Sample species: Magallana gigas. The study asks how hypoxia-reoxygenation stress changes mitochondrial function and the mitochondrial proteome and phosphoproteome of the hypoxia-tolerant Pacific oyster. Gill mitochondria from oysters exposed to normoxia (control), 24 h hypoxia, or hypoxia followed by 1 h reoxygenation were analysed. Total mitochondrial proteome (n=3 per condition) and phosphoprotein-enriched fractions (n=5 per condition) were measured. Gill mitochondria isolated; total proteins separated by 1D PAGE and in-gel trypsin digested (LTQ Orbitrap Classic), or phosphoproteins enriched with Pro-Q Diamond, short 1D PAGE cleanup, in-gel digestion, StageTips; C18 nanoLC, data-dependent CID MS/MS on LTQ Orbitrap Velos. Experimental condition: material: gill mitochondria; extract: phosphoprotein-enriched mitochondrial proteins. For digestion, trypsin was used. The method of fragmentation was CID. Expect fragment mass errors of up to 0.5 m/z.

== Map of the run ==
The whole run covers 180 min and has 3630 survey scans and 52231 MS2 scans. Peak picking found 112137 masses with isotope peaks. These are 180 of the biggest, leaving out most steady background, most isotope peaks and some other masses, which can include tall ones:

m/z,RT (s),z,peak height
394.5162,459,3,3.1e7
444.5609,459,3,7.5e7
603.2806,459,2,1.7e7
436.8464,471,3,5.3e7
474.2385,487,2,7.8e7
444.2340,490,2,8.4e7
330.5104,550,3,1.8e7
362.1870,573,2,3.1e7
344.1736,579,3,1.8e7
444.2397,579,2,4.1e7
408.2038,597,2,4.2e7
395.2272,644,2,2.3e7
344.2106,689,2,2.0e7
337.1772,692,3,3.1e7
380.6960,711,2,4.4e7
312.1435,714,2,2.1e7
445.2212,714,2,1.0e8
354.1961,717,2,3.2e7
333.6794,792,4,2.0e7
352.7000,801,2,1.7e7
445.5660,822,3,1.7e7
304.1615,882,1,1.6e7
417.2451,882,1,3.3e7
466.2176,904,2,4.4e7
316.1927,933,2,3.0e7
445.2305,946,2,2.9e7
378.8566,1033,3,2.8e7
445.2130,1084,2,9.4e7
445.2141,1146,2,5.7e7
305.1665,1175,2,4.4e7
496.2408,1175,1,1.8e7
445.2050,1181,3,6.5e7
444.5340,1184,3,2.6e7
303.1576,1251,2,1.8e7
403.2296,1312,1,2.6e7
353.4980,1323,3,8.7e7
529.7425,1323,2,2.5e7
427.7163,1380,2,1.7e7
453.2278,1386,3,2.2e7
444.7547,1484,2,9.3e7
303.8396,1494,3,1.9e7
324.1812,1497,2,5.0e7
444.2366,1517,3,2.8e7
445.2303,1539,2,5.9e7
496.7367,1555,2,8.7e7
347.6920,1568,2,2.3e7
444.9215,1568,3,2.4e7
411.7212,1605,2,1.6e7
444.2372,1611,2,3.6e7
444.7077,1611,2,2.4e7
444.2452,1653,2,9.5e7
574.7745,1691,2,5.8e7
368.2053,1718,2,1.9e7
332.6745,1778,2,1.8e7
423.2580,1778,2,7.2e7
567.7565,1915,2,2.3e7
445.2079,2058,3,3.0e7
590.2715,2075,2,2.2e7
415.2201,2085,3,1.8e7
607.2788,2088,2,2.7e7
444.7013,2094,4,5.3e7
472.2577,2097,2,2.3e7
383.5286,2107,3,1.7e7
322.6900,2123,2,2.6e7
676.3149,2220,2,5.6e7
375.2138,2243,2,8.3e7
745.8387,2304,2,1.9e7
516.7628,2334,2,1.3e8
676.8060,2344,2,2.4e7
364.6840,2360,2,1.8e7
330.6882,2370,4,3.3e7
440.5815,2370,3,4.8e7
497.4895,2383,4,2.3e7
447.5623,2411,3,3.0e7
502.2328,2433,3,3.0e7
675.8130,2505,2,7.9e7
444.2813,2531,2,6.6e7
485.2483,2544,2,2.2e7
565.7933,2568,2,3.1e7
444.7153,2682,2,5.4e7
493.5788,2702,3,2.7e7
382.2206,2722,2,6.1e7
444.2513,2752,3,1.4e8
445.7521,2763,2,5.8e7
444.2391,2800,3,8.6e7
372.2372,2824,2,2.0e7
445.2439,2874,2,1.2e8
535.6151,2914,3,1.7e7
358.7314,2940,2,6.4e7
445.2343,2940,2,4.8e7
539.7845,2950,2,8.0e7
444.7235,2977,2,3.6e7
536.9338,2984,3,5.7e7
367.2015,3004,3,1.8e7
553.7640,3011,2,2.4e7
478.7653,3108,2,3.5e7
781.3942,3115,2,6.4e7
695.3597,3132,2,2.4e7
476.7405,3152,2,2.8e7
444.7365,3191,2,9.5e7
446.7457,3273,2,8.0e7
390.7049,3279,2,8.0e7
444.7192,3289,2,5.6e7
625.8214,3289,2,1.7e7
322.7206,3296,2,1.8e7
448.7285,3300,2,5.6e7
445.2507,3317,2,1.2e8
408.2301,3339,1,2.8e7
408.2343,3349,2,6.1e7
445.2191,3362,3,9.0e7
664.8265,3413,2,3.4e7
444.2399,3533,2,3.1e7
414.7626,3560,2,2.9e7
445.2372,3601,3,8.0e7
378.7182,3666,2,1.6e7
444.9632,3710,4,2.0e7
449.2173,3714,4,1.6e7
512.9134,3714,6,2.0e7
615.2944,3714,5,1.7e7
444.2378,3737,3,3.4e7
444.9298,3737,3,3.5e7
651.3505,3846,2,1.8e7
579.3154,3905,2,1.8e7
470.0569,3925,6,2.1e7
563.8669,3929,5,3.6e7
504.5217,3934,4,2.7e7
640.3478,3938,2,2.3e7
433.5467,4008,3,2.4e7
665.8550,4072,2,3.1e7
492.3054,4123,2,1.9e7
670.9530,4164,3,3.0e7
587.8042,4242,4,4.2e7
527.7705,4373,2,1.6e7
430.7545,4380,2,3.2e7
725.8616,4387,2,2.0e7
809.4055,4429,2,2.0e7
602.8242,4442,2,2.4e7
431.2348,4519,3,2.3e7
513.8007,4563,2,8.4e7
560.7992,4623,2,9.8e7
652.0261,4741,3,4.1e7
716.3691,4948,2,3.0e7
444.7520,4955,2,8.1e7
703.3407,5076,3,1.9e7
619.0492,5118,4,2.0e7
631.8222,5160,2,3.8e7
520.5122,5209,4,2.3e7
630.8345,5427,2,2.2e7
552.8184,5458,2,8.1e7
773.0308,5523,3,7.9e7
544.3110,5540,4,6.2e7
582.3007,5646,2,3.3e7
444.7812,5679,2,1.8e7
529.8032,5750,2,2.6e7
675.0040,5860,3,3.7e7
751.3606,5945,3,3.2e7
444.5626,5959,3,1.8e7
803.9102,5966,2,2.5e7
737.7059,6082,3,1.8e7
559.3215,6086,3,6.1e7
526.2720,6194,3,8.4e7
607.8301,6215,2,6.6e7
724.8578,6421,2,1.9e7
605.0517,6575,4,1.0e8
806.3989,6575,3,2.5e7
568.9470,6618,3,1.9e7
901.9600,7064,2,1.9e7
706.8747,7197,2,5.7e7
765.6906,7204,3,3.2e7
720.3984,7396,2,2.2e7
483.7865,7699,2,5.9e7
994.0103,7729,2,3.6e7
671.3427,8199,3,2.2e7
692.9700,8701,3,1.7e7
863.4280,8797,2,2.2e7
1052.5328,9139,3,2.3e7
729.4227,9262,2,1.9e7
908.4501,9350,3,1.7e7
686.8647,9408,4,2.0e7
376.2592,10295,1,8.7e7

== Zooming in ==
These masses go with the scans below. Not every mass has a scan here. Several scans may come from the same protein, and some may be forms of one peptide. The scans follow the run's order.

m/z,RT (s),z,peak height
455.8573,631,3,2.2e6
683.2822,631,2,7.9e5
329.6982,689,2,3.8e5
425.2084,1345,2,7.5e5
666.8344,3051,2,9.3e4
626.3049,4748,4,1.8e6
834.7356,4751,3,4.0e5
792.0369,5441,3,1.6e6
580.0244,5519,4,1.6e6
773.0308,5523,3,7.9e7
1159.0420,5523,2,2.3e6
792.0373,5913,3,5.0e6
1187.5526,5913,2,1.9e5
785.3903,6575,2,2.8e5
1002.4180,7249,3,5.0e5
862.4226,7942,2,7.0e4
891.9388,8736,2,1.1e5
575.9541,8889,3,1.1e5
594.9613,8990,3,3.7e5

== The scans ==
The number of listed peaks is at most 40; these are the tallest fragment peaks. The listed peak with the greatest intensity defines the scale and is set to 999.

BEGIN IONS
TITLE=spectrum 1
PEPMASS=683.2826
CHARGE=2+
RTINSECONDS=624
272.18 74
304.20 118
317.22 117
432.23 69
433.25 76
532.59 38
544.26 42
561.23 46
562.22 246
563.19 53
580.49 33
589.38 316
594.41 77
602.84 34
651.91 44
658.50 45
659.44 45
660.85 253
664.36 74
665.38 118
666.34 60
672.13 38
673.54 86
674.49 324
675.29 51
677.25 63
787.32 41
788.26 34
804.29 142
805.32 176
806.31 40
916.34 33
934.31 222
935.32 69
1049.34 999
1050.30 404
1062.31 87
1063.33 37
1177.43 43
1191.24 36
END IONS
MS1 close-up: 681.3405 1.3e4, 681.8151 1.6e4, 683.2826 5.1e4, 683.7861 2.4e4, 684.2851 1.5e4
Sequence: [+57.0215]-MKDEQDEEER
Match confidence: 0.90
Protein: Calreticulin (A0A8W8KPL5, Magallana gigas)
Peak annotations:
m/z 1049.34: y(8)
m/z 1050.30: y(8) isotope
m/z 674.49: precursor-H2O++
m/z 589.38: y(9)++
m/z 562.22: y(4)
m/z 934.31: y(7)
m/z 805.32: y(6)
m/z 804.29: b(6)
m/z 304.20: y(2)
m/z 317.22: b(2)
m/z 1062.31: b(8)
m/z 433.25: y(3)
m/z 935.32: y(7) isotope
m/z 432.23: b(3)
m/z 677.25: y(5)
m/z 563.19: y(4) isotope
m/z 561.23: b(4)
m/z 1177.43: y(9)
m/z 806.31: y(6) isotope
m/z 1063.33: b(8) isotope

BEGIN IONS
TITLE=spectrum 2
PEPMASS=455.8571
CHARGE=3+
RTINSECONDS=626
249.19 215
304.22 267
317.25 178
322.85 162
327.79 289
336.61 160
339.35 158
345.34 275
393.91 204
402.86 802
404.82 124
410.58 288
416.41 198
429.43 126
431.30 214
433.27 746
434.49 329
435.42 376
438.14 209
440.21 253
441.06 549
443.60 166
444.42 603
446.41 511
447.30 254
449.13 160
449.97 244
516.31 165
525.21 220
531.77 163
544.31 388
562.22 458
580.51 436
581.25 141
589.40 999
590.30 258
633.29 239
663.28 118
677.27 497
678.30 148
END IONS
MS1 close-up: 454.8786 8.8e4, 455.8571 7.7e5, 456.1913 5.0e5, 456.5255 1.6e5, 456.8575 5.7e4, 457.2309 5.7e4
Same neutral mass as scan 1, in a different charge state and at about the same time. The peaks in common include scan 1's b(2), y(2), y(3), y(4), y(5) and y(9)++.
Sequence: [+57.0215]-MKDEQDEEER
Match confidence: 0.60
Runners-up: M[+57.0215]KDEQDEEER [0.20]; MK[+57.0215]DEQDEEER [0.05]
These differ only in where the modification sits.
Protein: Calreticulin (A0A8W8KPL5, Magallana gigas)
Peak annotations (best match):
m/z 589.40: y(9)++
m/z 402.86: b(6)++
m/z 433.27: y(3)
m/z 677.27: y(5)
m/z 562.22: y(4)
m/z 345.34: b(5)++
m/z 304.22: y(2)
m/z 449.97: precursor-H2O+++
m/z 525.21: y(8)++
m/z 317.25: b(2)
m/z 531.77: b(8)++
m/z 339.35: y(5)++
m/z 678.30: y(5) isotope

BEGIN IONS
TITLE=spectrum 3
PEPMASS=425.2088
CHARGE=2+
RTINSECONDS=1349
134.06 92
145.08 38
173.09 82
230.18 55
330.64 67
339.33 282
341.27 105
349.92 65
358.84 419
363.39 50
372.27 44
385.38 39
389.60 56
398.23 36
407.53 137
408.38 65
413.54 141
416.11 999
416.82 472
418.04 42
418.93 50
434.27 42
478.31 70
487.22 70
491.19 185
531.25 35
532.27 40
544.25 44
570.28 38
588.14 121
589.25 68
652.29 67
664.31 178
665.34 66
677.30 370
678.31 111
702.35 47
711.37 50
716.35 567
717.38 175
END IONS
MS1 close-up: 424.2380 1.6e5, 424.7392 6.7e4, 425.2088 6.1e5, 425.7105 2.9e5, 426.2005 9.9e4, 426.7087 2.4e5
Sequence: ATWGATKD
Match confidence: 0.99
Protein: Calreticulin (A0A8W8KPL5, Magallana gigas)
Peak annotations:
m/z 716.35: b(7)
m/z 358.84: b(7)++
m/z 677.30: y(6)
m/z 339.33: y(6)++
m/z 491.19: y(5)
m/z 717.38: b(7) isotope
m/z 588.14: b(6)
m/z 678.31: y(6) isotope
m/z 341.27: b(3)-H2O
m/z 134.06: y(1)
m/z 173.09: b(2)
m/z 487.22: b(5)
m/z 434.27: y(4)
m/z 145.08: a(2)
m/z 570.28: b(6)-H2O
m/z 398.23: b(4)-H2O

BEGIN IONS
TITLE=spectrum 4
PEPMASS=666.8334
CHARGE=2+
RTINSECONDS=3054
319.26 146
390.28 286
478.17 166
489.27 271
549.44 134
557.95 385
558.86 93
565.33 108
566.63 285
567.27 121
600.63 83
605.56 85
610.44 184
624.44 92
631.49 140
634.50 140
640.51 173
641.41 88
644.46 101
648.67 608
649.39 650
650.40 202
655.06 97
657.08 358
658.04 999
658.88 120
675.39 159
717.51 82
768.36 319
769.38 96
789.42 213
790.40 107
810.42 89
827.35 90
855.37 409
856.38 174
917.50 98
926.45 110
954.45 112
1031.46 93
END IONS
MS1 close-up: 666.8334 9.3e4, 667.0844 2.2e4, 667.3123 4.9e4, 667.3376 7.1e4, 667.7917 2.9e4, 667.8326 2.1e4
Sequence: ISTNQNWVAGSR
Match confidence: 0.99
Protein: Heat shock 70 kDa protein 12B (A0A8W8LI81, Magallana gigas)
Peak annotations:
m/z 658.04: precursor-H2O++
m/z 557.95: y(10)-H2O++
m/z 390.28: y(4)
m/z 489.27: y(5)
m/z 789.42: y(7)
m/z 610.44: y(11)++
m/z 675.39: y(6)
m/z 319.26: y(3)
m/z 926.45: b(8)-NH3
m/z 790.40: y(7) isotope
m/z 917.50: y(8)
m/z 1031.46: y(9)
m/z 827.35: b(7)-NH3

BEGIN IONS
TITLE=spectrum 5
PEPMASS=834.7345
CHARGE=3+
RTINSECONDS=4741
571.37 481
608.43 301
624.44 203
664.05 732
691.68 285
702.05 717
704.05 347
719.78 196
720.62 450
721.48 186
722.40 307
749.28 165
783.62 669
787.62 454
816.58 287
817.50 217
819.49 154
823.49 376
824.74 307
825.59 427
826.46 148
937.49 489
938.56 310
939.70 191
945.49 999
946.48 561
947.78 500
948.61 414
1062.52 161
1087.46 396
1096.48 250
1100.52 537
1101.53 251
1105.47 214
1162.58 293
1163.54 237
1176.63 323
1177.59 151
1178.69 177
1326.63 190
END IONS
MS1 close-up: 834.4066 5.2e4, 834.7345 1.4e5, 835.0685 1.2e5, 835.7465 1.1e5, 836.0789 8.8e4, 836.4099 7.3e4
Sequence: GKWVHPEIDNPEYTPDSNLYK
Match confidence: 0.90
Protein: Calreticulin (A0A8W8KPL5, Magallana gigas)
Peak annotations:
m/z 664.05: y(11)++
m/z 702.05: b(12)++
m/z 783.62: b(13)++
m/z 1100.52: y(9)
m/z 937.49: y(8)
m/z 1176.63: b(10)
m/z 938.56: y(8) isotope
m/z 608.43: b(5)
m/z 1101.53: y(9) isotope
m/z 624.44: y(5)
m/z 1326.63: y(11)
m/z 1178.69: b(20)++
m/z 1062.52: b(9)
m/z 819.49: y(7)-NH3
m/z 1177.59: b(10) isotope

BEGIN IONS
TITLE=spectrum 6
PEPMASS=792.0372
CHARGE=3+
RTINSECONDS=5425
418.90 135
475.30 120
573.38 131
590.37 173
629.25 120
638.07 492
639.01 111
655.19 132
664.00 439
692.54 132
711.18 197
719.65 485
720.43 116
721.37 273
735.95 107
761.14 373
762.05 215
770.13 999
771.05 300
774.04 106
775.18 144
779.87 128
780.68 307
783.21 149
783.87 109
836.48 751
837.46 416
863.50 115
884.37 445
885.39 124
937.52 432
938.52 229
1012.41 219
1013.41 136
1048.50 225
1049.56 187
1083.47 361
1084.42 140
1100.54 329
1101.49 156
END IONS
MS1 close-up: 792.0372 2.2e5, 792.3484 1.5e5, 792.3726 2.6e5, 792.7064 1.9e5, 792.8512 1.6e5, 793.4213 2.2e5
Sequence: [+57.0215]-WVHPEIDNPEYTPDSNLYK
Match confidence: 0.20
Runners-up: WVHPEID[+57.0215]NPEYTPDSNLYK [0.10]; WVH[+57.0215]PEIDNPEYTPDSNLYK [0.10]; other [0.60]
These differ only in where the modification sits.
Protein: Calreticulin (A0A8W8KPL5, Magallana gigas), if the peptide is right
Peak annotations (best match):
m/z 770.13: b(12)++
m/z 836.48: y(7)
m/z 638.07: b(10)++
m/z 719.65: b(11)++
m/z 664.00: y(11)++
m/z 937.52: y(8)
m/z 837.46: y(7) isotope
m/z 1100.54: y(9)
m/z 938.52: y(8) isotope
m/z 1048.50: b(8)
m/z 711.18: y(18)+++ or b(11)-NH3++
m/z 1049.56: b(8) isotope
m/z 1101.49: y(9) isotope
m/z 418.90: y(7)++
m/z 573.38: b(9)++

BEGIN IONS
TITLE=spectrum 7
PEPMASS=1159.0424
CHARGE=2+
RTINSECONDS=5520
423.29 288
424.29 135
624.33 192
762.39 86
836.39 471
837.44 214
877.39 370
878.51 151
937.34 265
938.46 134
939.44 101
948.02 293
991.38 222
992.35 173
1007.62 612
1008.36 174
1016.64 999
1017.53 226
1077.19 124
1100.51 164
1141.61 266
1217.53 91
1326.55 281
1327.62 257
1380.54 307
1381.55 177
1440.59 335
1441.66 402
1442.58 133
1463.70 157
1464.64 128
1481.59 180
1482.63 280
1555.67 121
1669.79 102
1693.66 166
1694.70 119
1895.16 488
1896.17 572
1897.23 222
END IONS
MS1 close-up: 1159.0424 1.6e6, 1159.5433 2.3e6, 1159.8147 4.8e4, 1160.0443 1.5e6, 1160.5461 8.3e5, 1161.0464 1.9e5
Relative to scan 5, this peptide measures about 185.11 Da lighter. Recurring here: that scan's y(5), y(8), y(9) and y(11). Shifted by that mass: that scan's b(9) to 877.39 (b(7) here), b(10) to 991.38 (b(8) here).
Sequence: WVHPEIDNPEYTPDSNLYK
Match confidence: 0.99
Protein: Calreticulin (A0A8W8KPL5, Magallana gigas)
Peak annotations:
m/z 1016.64: y(17)++
m/z 1007.62: y(17)-H2O++
m/z 1896.17: y(16) isotope
m/z 1895.16: y(16)
m/z 836.39: y(7)
m/z 877.39: b(7)
m/z 1440.59: y(12)
m/z 1380.54: b(11)
m/z 948.02: y(16)++ or b(16)++
m/z 423.29: y(3) or b(3)
m/z 1326.55: y(11)
m/z 937.34: y(8)
m/z 1327.62: y(11) isotope
m/z 991.38: b(8)
m/z 837.44: y(7) isotope
m/z 624.33: y(5)
m/z 1481.59: b(12)
m/z 1381.55: b(11) isotope
m/z 992.35: b(8) isotope
m/z 1693.66: b(14)
m/z 1100.51: y(9)
m/z 1463.70: b(12)-H2O
m/z 878.51: b(7) isotope
m/z 938.46: y(8) isotope
m/z 1555.67: y(13)
m/z 1694.70: b(14) isotope
m/z 1217.53: b(10)
m/z 762.39: b(6)

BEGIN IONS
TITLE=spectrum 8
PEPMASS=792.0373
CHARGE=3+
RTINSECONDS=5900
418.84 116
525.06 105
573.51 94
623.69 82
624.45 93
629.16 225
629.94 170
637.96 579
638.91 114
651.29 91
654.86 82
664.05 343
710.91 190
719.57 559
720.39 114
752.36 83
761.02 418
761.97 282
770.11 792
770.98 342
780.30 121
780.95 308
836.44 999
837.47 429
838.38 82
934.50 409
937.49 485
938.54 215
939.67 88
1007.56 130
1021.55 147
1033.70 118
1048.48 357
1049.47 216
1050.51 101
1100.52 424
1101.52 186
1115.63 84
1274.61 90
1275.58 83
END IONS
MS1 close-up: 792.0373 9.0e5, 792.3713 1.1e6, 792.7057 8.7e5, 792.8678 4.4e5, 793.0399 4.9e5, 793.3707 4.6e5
Sequence: [+57.0215]-WVHPEIDNPEYTPDSNLYK
Match confidence: 0.20
Runners-up: WVH[+57.0215]PEIDNPEYTPDSNLYK [0.10]; other [0.70]
These differ only in where the modification sits.
Protein: Calreticulin (A0A8W8KPL5, Magallana gigas), if the peptide is right
Peak annotations (best match):
m/z 836.44: y(7)
m/z 770.11: b(12)++
m/z 637.96: b(10)++
m/z 719.57: b(11)++
m/z 937.49: y(8)
m/z 837.47: y(7) isotope
m/z 1100.52: y(9)
m/z 761.02: b(12)-H2O++
m/z 934.50: b(7)
m/z 1048.48: b(8)
m/z 664.05: y(11)++
m/z 1049.47: b(8) isotope
m/z 938.54: y(8) isotope
m/z 1101.52: y(9) isotope
m/z 1007.56: y(17)-H2O++
m/z 418.84: y(7)++
m/z 525.06: b(8)++
m/z 573.51: b(9)++
m/z 624.45: y(5)
m/z 1274.61: b(10)
m/z 1275.58: b(10) isotope
m/z 654.86: y(11)-H2O++

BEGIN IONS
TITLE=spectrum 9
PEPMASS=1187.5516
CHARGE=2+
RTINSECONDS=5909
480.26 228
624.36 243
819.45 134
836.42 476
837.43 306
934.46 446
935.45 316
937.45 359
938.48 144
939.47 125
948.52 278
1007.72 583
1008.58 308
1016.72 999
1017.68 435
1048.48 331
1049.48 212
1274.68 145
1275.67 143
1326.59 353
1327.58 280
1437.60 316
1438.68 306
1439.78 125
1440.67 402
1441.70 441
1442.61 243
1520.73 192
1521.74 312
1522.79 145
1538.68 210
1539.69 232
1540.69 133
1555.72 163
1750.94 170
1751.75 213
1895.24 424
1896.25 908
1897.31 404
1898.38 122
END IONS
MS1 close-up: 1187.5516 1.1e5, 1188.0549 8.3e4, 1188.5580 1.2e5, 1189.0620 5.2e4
Against scan 7, this peptide measures about 57.02 Da heavier. Shared peaks include scan 7's y(5), y(7), y(8), y(11), y(12), y(13) and y(17)++. Moved by the same mass: scan 7's b(6) to 819.45, b(7) to 934.46, b(8) to 1048.48, b(10) to 1274.68, b(11) to 1437.60.
Sequence: [+57.0215]-WVHPEIDNPEYTPDSNLYK
Match confidence: 0.65
Runners-up: other [0.35]
Protein: Calreticulin (A0A8W8KPL5, Magallana gigas), if the peptide is right
Peak annotations:
m/z 1016.72: y(17)++
m/z 836.42: y(7)
m/z 934.46: b(7)
m/z 1441.70: y(12) isotope
m/z 1440.67: y(12)
m/z 937.45: y(8)
m/z 1326.59: y(11)
m/z 1048.48: b(8)
m/z 935.45: b(7) isotope
m/z 1437.60: b(11)
m/z 837.43: y(7) isotope
m/z 1438.68: b(11) isotope
m/z 1327.58: y(11) isotope
m/z 624.36: y(5)
m/z 1539.69: b(12) isotope
m/z 480.26: b(3)
m/z 1751.75: b(14) isotope
m/z 1049.48: b(8) isotope
m/z 1538.68: b(12)
m/z 1520.73: b(12)-H2O
m/z 1750.94: b(14)
m/z 1555.72: y(13)
m/z 1274.68: b(10)
m/z 938.48: y(8) isotope
m/z 1275.67: b(10) isotope
m/z 819.45: b(6)

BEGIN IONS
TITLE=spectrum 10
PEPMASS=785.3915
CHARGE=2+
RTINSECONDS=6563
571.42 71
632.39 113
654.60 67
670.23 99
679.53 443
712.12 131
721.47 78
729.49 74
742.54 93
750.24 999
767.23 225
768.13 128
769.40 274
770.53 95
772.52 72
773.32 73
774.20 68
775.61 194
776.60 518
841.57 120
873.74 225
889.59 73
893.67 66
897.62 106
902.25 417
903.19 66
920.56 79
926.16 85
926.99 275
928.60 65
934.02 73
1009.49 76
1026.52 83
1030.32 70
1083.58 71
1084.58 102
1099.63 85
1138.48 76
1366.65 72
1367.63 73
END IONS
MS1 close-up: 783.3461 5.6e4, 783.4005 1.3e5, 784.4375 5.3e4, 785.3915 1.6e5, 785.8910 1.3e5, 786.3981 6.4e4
Sequence: LVTDDEKHAEEVGK
Match confidence: 0.99
Protein: Calreticulin (A0A8W8KPL5, Magallana gigas)
Peak annotations:
m/z 776.60: precursor-H2O++
m/z 679.53: y(12)++
m/z 769.40: y(7)
m/z 632.39: y(6)
m/z 897.62: y(8)
m/z 770.53: y(7) isotope
m/z 1026.52: y(9)
m/z 920.56: b(8)-H2O
m/z 1138.48: b(10)
m/z 1367.63: b(12) isotope
m/z 773.32: a(7)
m/z 1366.65: b(12)
m/z 571.42: y(10)++

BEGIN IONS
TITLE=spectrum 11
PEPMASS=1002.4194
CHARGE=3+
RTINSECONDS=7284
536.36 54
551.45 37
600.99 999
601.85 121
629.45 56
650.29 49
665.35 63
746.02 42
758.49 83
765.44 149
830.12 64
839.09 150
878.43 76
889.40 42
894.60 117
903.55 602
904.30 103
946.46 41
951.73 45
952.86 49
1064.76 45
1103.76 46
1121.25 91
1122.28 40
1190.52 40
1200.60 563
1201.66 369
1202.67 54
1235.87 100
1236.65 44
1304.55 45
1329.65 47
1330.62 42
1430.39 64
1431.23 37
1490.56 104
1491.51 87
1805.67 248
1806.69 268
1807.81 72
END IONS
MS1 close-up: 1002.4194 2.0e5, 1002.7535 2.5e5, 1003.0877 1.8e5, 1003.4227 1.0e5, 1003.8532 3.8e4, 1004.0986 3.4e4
Sequence: unknown

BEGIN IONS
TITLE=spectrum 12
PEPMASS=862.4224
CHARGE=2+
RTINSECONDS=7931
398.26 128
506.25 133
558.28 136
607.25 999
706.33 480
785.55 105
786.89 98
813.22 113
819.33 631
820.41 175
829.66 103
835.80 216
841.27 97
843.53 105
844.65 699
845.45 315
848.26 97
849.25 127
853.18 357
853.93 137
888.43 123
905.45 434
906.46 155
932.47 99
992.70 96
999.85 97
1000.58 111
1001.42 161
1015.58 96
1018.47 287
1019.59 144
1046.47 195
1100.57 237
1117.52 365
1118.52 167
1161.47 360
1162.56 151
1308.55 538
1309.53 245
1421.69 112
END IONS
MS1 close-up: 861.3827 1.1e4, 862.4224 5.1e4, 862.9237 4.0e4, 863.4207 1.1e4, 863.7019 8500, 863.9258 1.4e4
Sequence: [+57.0215]-SGTIFDNILVTDDEK
Match confidence: 0.55
Runners-up: other [0.45]
Protein: Calreticulin (A0A8W8KPL5, Magallana gigas), if the peptide is right
Peak annotations:
m/z 607.25: y(5)
m/z 819.33: y(7)
m/z 1308.55: y(11)
m/z 706.33: y(6)
m/z 905.45: b(8)
m/z 1117.52: b(10)
m/z 1161.47: y(10)
m/z 853.18: precursor-H2O++
m/z 1018.47: b(9)
m/z 1309.53: y(11) isotope
m/z 1100.57: b(10)-NH3
m/z 1046.47: y(9)
m/z 820.41: y(7) isotope
m/z 1118.52: b(10) isotope
m/z 1001.42: b(9)-NH3
m/z 906.46: b(8) isotope
m/z 1162.56: y(10) isotope
m/z 1019.59: b(9) isotope
m/z 506.25: y(4)
m/z 398.26: b(4)-H2O
m/z 888.43: b(8)-NH3
m/z 1421.69: y(12)
m/z 932.47: y(8)

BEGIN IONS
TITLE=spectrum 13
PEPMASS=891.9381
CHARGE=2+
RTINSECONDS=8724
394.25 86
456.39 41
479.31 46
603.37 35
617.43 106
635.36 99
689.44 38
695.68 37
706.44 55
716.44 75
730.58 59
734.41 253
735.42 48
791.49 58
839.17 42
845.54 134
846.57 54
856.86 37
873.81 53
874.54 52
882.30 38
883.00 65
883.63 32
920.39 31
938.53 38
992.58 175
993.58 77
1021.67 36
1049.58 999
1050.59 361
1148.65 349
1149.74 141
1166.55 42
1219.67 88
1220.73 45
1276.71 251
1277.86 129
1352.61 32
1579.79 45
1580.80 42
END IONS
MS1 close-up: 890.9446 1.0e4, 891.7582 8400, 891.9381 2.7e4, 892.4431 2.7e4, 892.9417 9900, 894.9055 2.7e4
Sequence: no confident match

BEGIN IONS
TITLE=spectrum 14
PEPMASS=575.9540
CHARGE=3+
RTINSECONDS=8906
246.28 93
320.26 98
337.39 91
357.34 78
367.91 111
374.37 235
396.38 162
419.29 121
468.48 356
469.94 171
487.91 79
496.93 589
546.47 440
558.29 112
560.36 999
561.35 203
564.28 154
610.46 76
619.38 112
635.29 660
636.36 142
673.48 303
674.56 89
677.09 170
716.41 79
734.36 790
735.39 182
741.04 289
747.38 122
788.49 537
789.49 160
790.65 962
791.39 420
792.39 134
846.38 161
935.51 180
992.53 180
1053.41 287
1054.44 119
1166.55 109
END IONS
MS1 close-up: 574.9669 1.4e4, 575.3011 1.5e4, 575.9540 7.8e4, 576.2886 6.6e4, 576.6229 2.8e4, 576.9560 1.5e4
Sequence: YDDIGAVGFDLWQVK
Match confidence: 0.99
Protein: Calreticulin (A0A8W8KPL5, Magallana gigas)
Peak annotations:
m/z 560.36: y(4)
m/z 790.65: b(14)++
m/z 734.36: b(7)
m/z 635.29: b(6)
m/z 496.93: y(8)++
m/z 788.49: y(6)
m/z 546.47: y(9)++
m/z 791.39: b(8)
m/z 468.48: y(7)++
m/z 673.48: y(5)
m/z 741.04: b(13)++
m/z 1053.41: b(10)
m/z 374.37: y(3)
m/z 561.35: y(4) isotope
m/z 735.39: b(7) isotope
m/z 992.53: y(8)
m/z 935.51: y(7)
m/z 469.94: b(9)++
m/z 677.09: b(12)++
m/z 396.38: b(8)++
m/z 789.49: y(6) isotope
m/z 564.28: b(5)
m/z 636.36: b(6) isotope
m/z 792.39: b(8) isotope
m/z 1054.44: b(10) isotope
m/z 367.91: b(7)++
m/z 1166.55: b(11)
m/z 246.28: y(2)
m/z 337.39: y(5)++
m/z 674.56: y(5) isotope
m/z 487.91: y(8)-H2O++
m/z 357.34: y(3)-NH3
m/z 610.46: y(11)++

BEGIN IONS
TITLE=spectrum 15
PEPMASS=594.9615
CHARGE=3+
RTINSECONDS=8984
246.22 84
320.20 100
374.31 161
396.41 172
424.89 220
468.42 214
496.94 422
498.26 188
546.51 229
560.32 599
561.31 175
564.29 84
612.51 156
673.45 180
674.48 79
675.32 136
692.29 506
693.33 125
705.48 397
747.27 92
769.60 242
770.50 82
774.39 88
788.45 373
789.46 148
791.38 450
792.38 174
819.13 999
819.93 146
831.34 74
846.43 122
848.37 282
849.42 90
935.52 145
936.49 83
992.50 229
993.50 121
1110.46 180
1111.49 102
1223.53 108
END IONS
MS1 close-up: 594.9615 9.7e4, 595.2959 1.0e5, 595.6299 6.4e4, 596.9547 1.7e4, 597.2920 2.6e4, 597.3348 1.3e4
Compared with scan 14, the neutral mass is about 57.02 Da heavier. Shared peaks include that scan's y(4), y(5), y(6), y(7), y(7)++, y(8), y(8)++ and y(9)++. Shifted by that mass, divided by the ion's charge: that scan's b(6) to 692.29, b(7) to 791.38, b(7)++ to 396.41, b(8) to 848.37, b(8)++ to 424.89.
Sequence: [+57.0215]-YDDIGAVGFDLWQVK
Match confidence: 0.50
Runners-up: YD[+57.0215]DIGAVGFDLWQVK [0.10]; YDD[+57.0215]IGAVGFDLWQVK [0.10]; other [0.30]
These differ only in where the modification sits.
Protein: Calreticulin (A0A8W8KPL5, Magallana gigas), if the peptide is right
Peak annotations (best match):
m/z 819.13: b(14)++
m/z 560.32: y(4)
m/z 692.29: b(6)
m/z 791.38: b(7)
m/z 496.94: y(8)++
m/z 705.48: b(12)++
m/z 788.45: y(6)
m/z 848.37: b(8)
m/z 769.60: b(13)++
m/z 546.51: y(9)++
m/z 992.50: y(8)
m/z 424.89: b(8)++
m/z 468.42: y(7)++
m/z 498.26: b(9)++
m/z 1110.46: b(10)
m/z 673.45: y(5)
m/z 561.31: y(4) isotope
m/z 792.38: b(7) isotope
m/z 396.41: b(7)++
m/z 374.31: y(3)
m/z 612.51: b(11)++
m/z 789.46: y(6) isotope
m/z 935.52: y(7)
m/z 693.33: b(6) isotope
m/z 993.50: y(8) isotope
m/z 1223.53: b(11)
m/z 1111.49: b(10) isotope
m/z 849.42: b(8) isotope
m/z 564.29: b(4)
m/z 246.22: y(2)
m/z 936.49: y(7) isotope
m/z 674.48: y(5) isotope
m/z 831.34: b(8)-NH3

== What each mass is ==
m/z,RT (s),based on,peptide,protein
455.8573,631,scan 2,[+57.0215]-MKDEQDEEER (site uncertain),Calreticulin (A0A8W8KPL5)
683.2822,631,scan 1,[+57.0215]-MKDEQDEEER,Calreticulin (A0A8W8KPL5)
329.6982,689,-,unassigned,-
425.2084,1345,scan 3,ATWGATKD,Calreticulin (A0A8W8KPL5)
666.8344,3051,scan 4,ISTNQNWVAGSR,Heat shock 70 kDa protein 12B (A0A8W8LI81)
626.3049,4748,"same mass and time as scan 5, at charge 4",GKWVHPEIDNPEYTPDSNLYK,Calreticulin (A0A8W8KPL5)
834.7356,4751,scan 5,GKWVHPEIDNPEYTPDSNLYK,Calreticulin (A0A8W8KPL5)
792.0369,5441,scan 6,[+57.0215]-WVHPEIDNPEYTPDSNLYK (only a guess),"Calreticulin (A0A8W8KPL5), if the peptide is right"
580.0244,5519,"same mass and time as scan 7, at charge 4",WVHPEIDNPEYTPDSNLYK,Calreticulin (A0A8W8KPL5)
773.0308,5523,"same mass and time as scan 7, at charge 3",WVHPEIDNPEYTPDSNLYK,Calreticulin (A0A8W8KPL5)
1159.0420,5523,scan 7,WVHPEIDNPEYTPDSNLYK,Calreticulin (A0A8W8KPL5)
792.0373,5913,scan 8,[+57.0215]-WVHPEIDNPEYTPDSNLYK (only a guess),"Calreticulin (A0A8W8KPL5), if the peptide is right"
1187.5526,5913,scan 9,[+57.0215]-WVHPEIDNPEYTPDSNLYK (uncertain),"Calreticulin (A0A8W8KPL5), if the peptide is right"
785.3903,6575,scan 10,LVTDDEKHAEEVGK,Calreticulin (A0A8W8KPL5)
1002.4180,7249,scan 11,unassigned,-
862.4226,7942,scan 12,[+57.0215]-SGTIFDNILVTDDEK (uncertain),"Calreticulin (A0A8W8KPL5), if the peptide is right"
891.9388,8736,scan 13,unassigned,-
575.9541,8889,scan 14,YDDIGAVGFDLWQVK,Calreticulin (A0A8W8KPL5)
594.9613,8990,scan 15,[+57.0215]-YDDIGAVGFDLWQVK (uncertain),"Calreticulin (A0A8W8KPL5), if the peptide is right"

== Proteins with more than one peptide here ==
- Scans 1, 2, 3, 5, 7, 10 and 14: 6 peptides of Calreticulin (A0A8W8KPL5, Magallana gigas). These scans cover residues 315-350, 359-380 and 385-394 of its 442 residues. Scans 6, 8, 9, 12 and 15 may belong here too.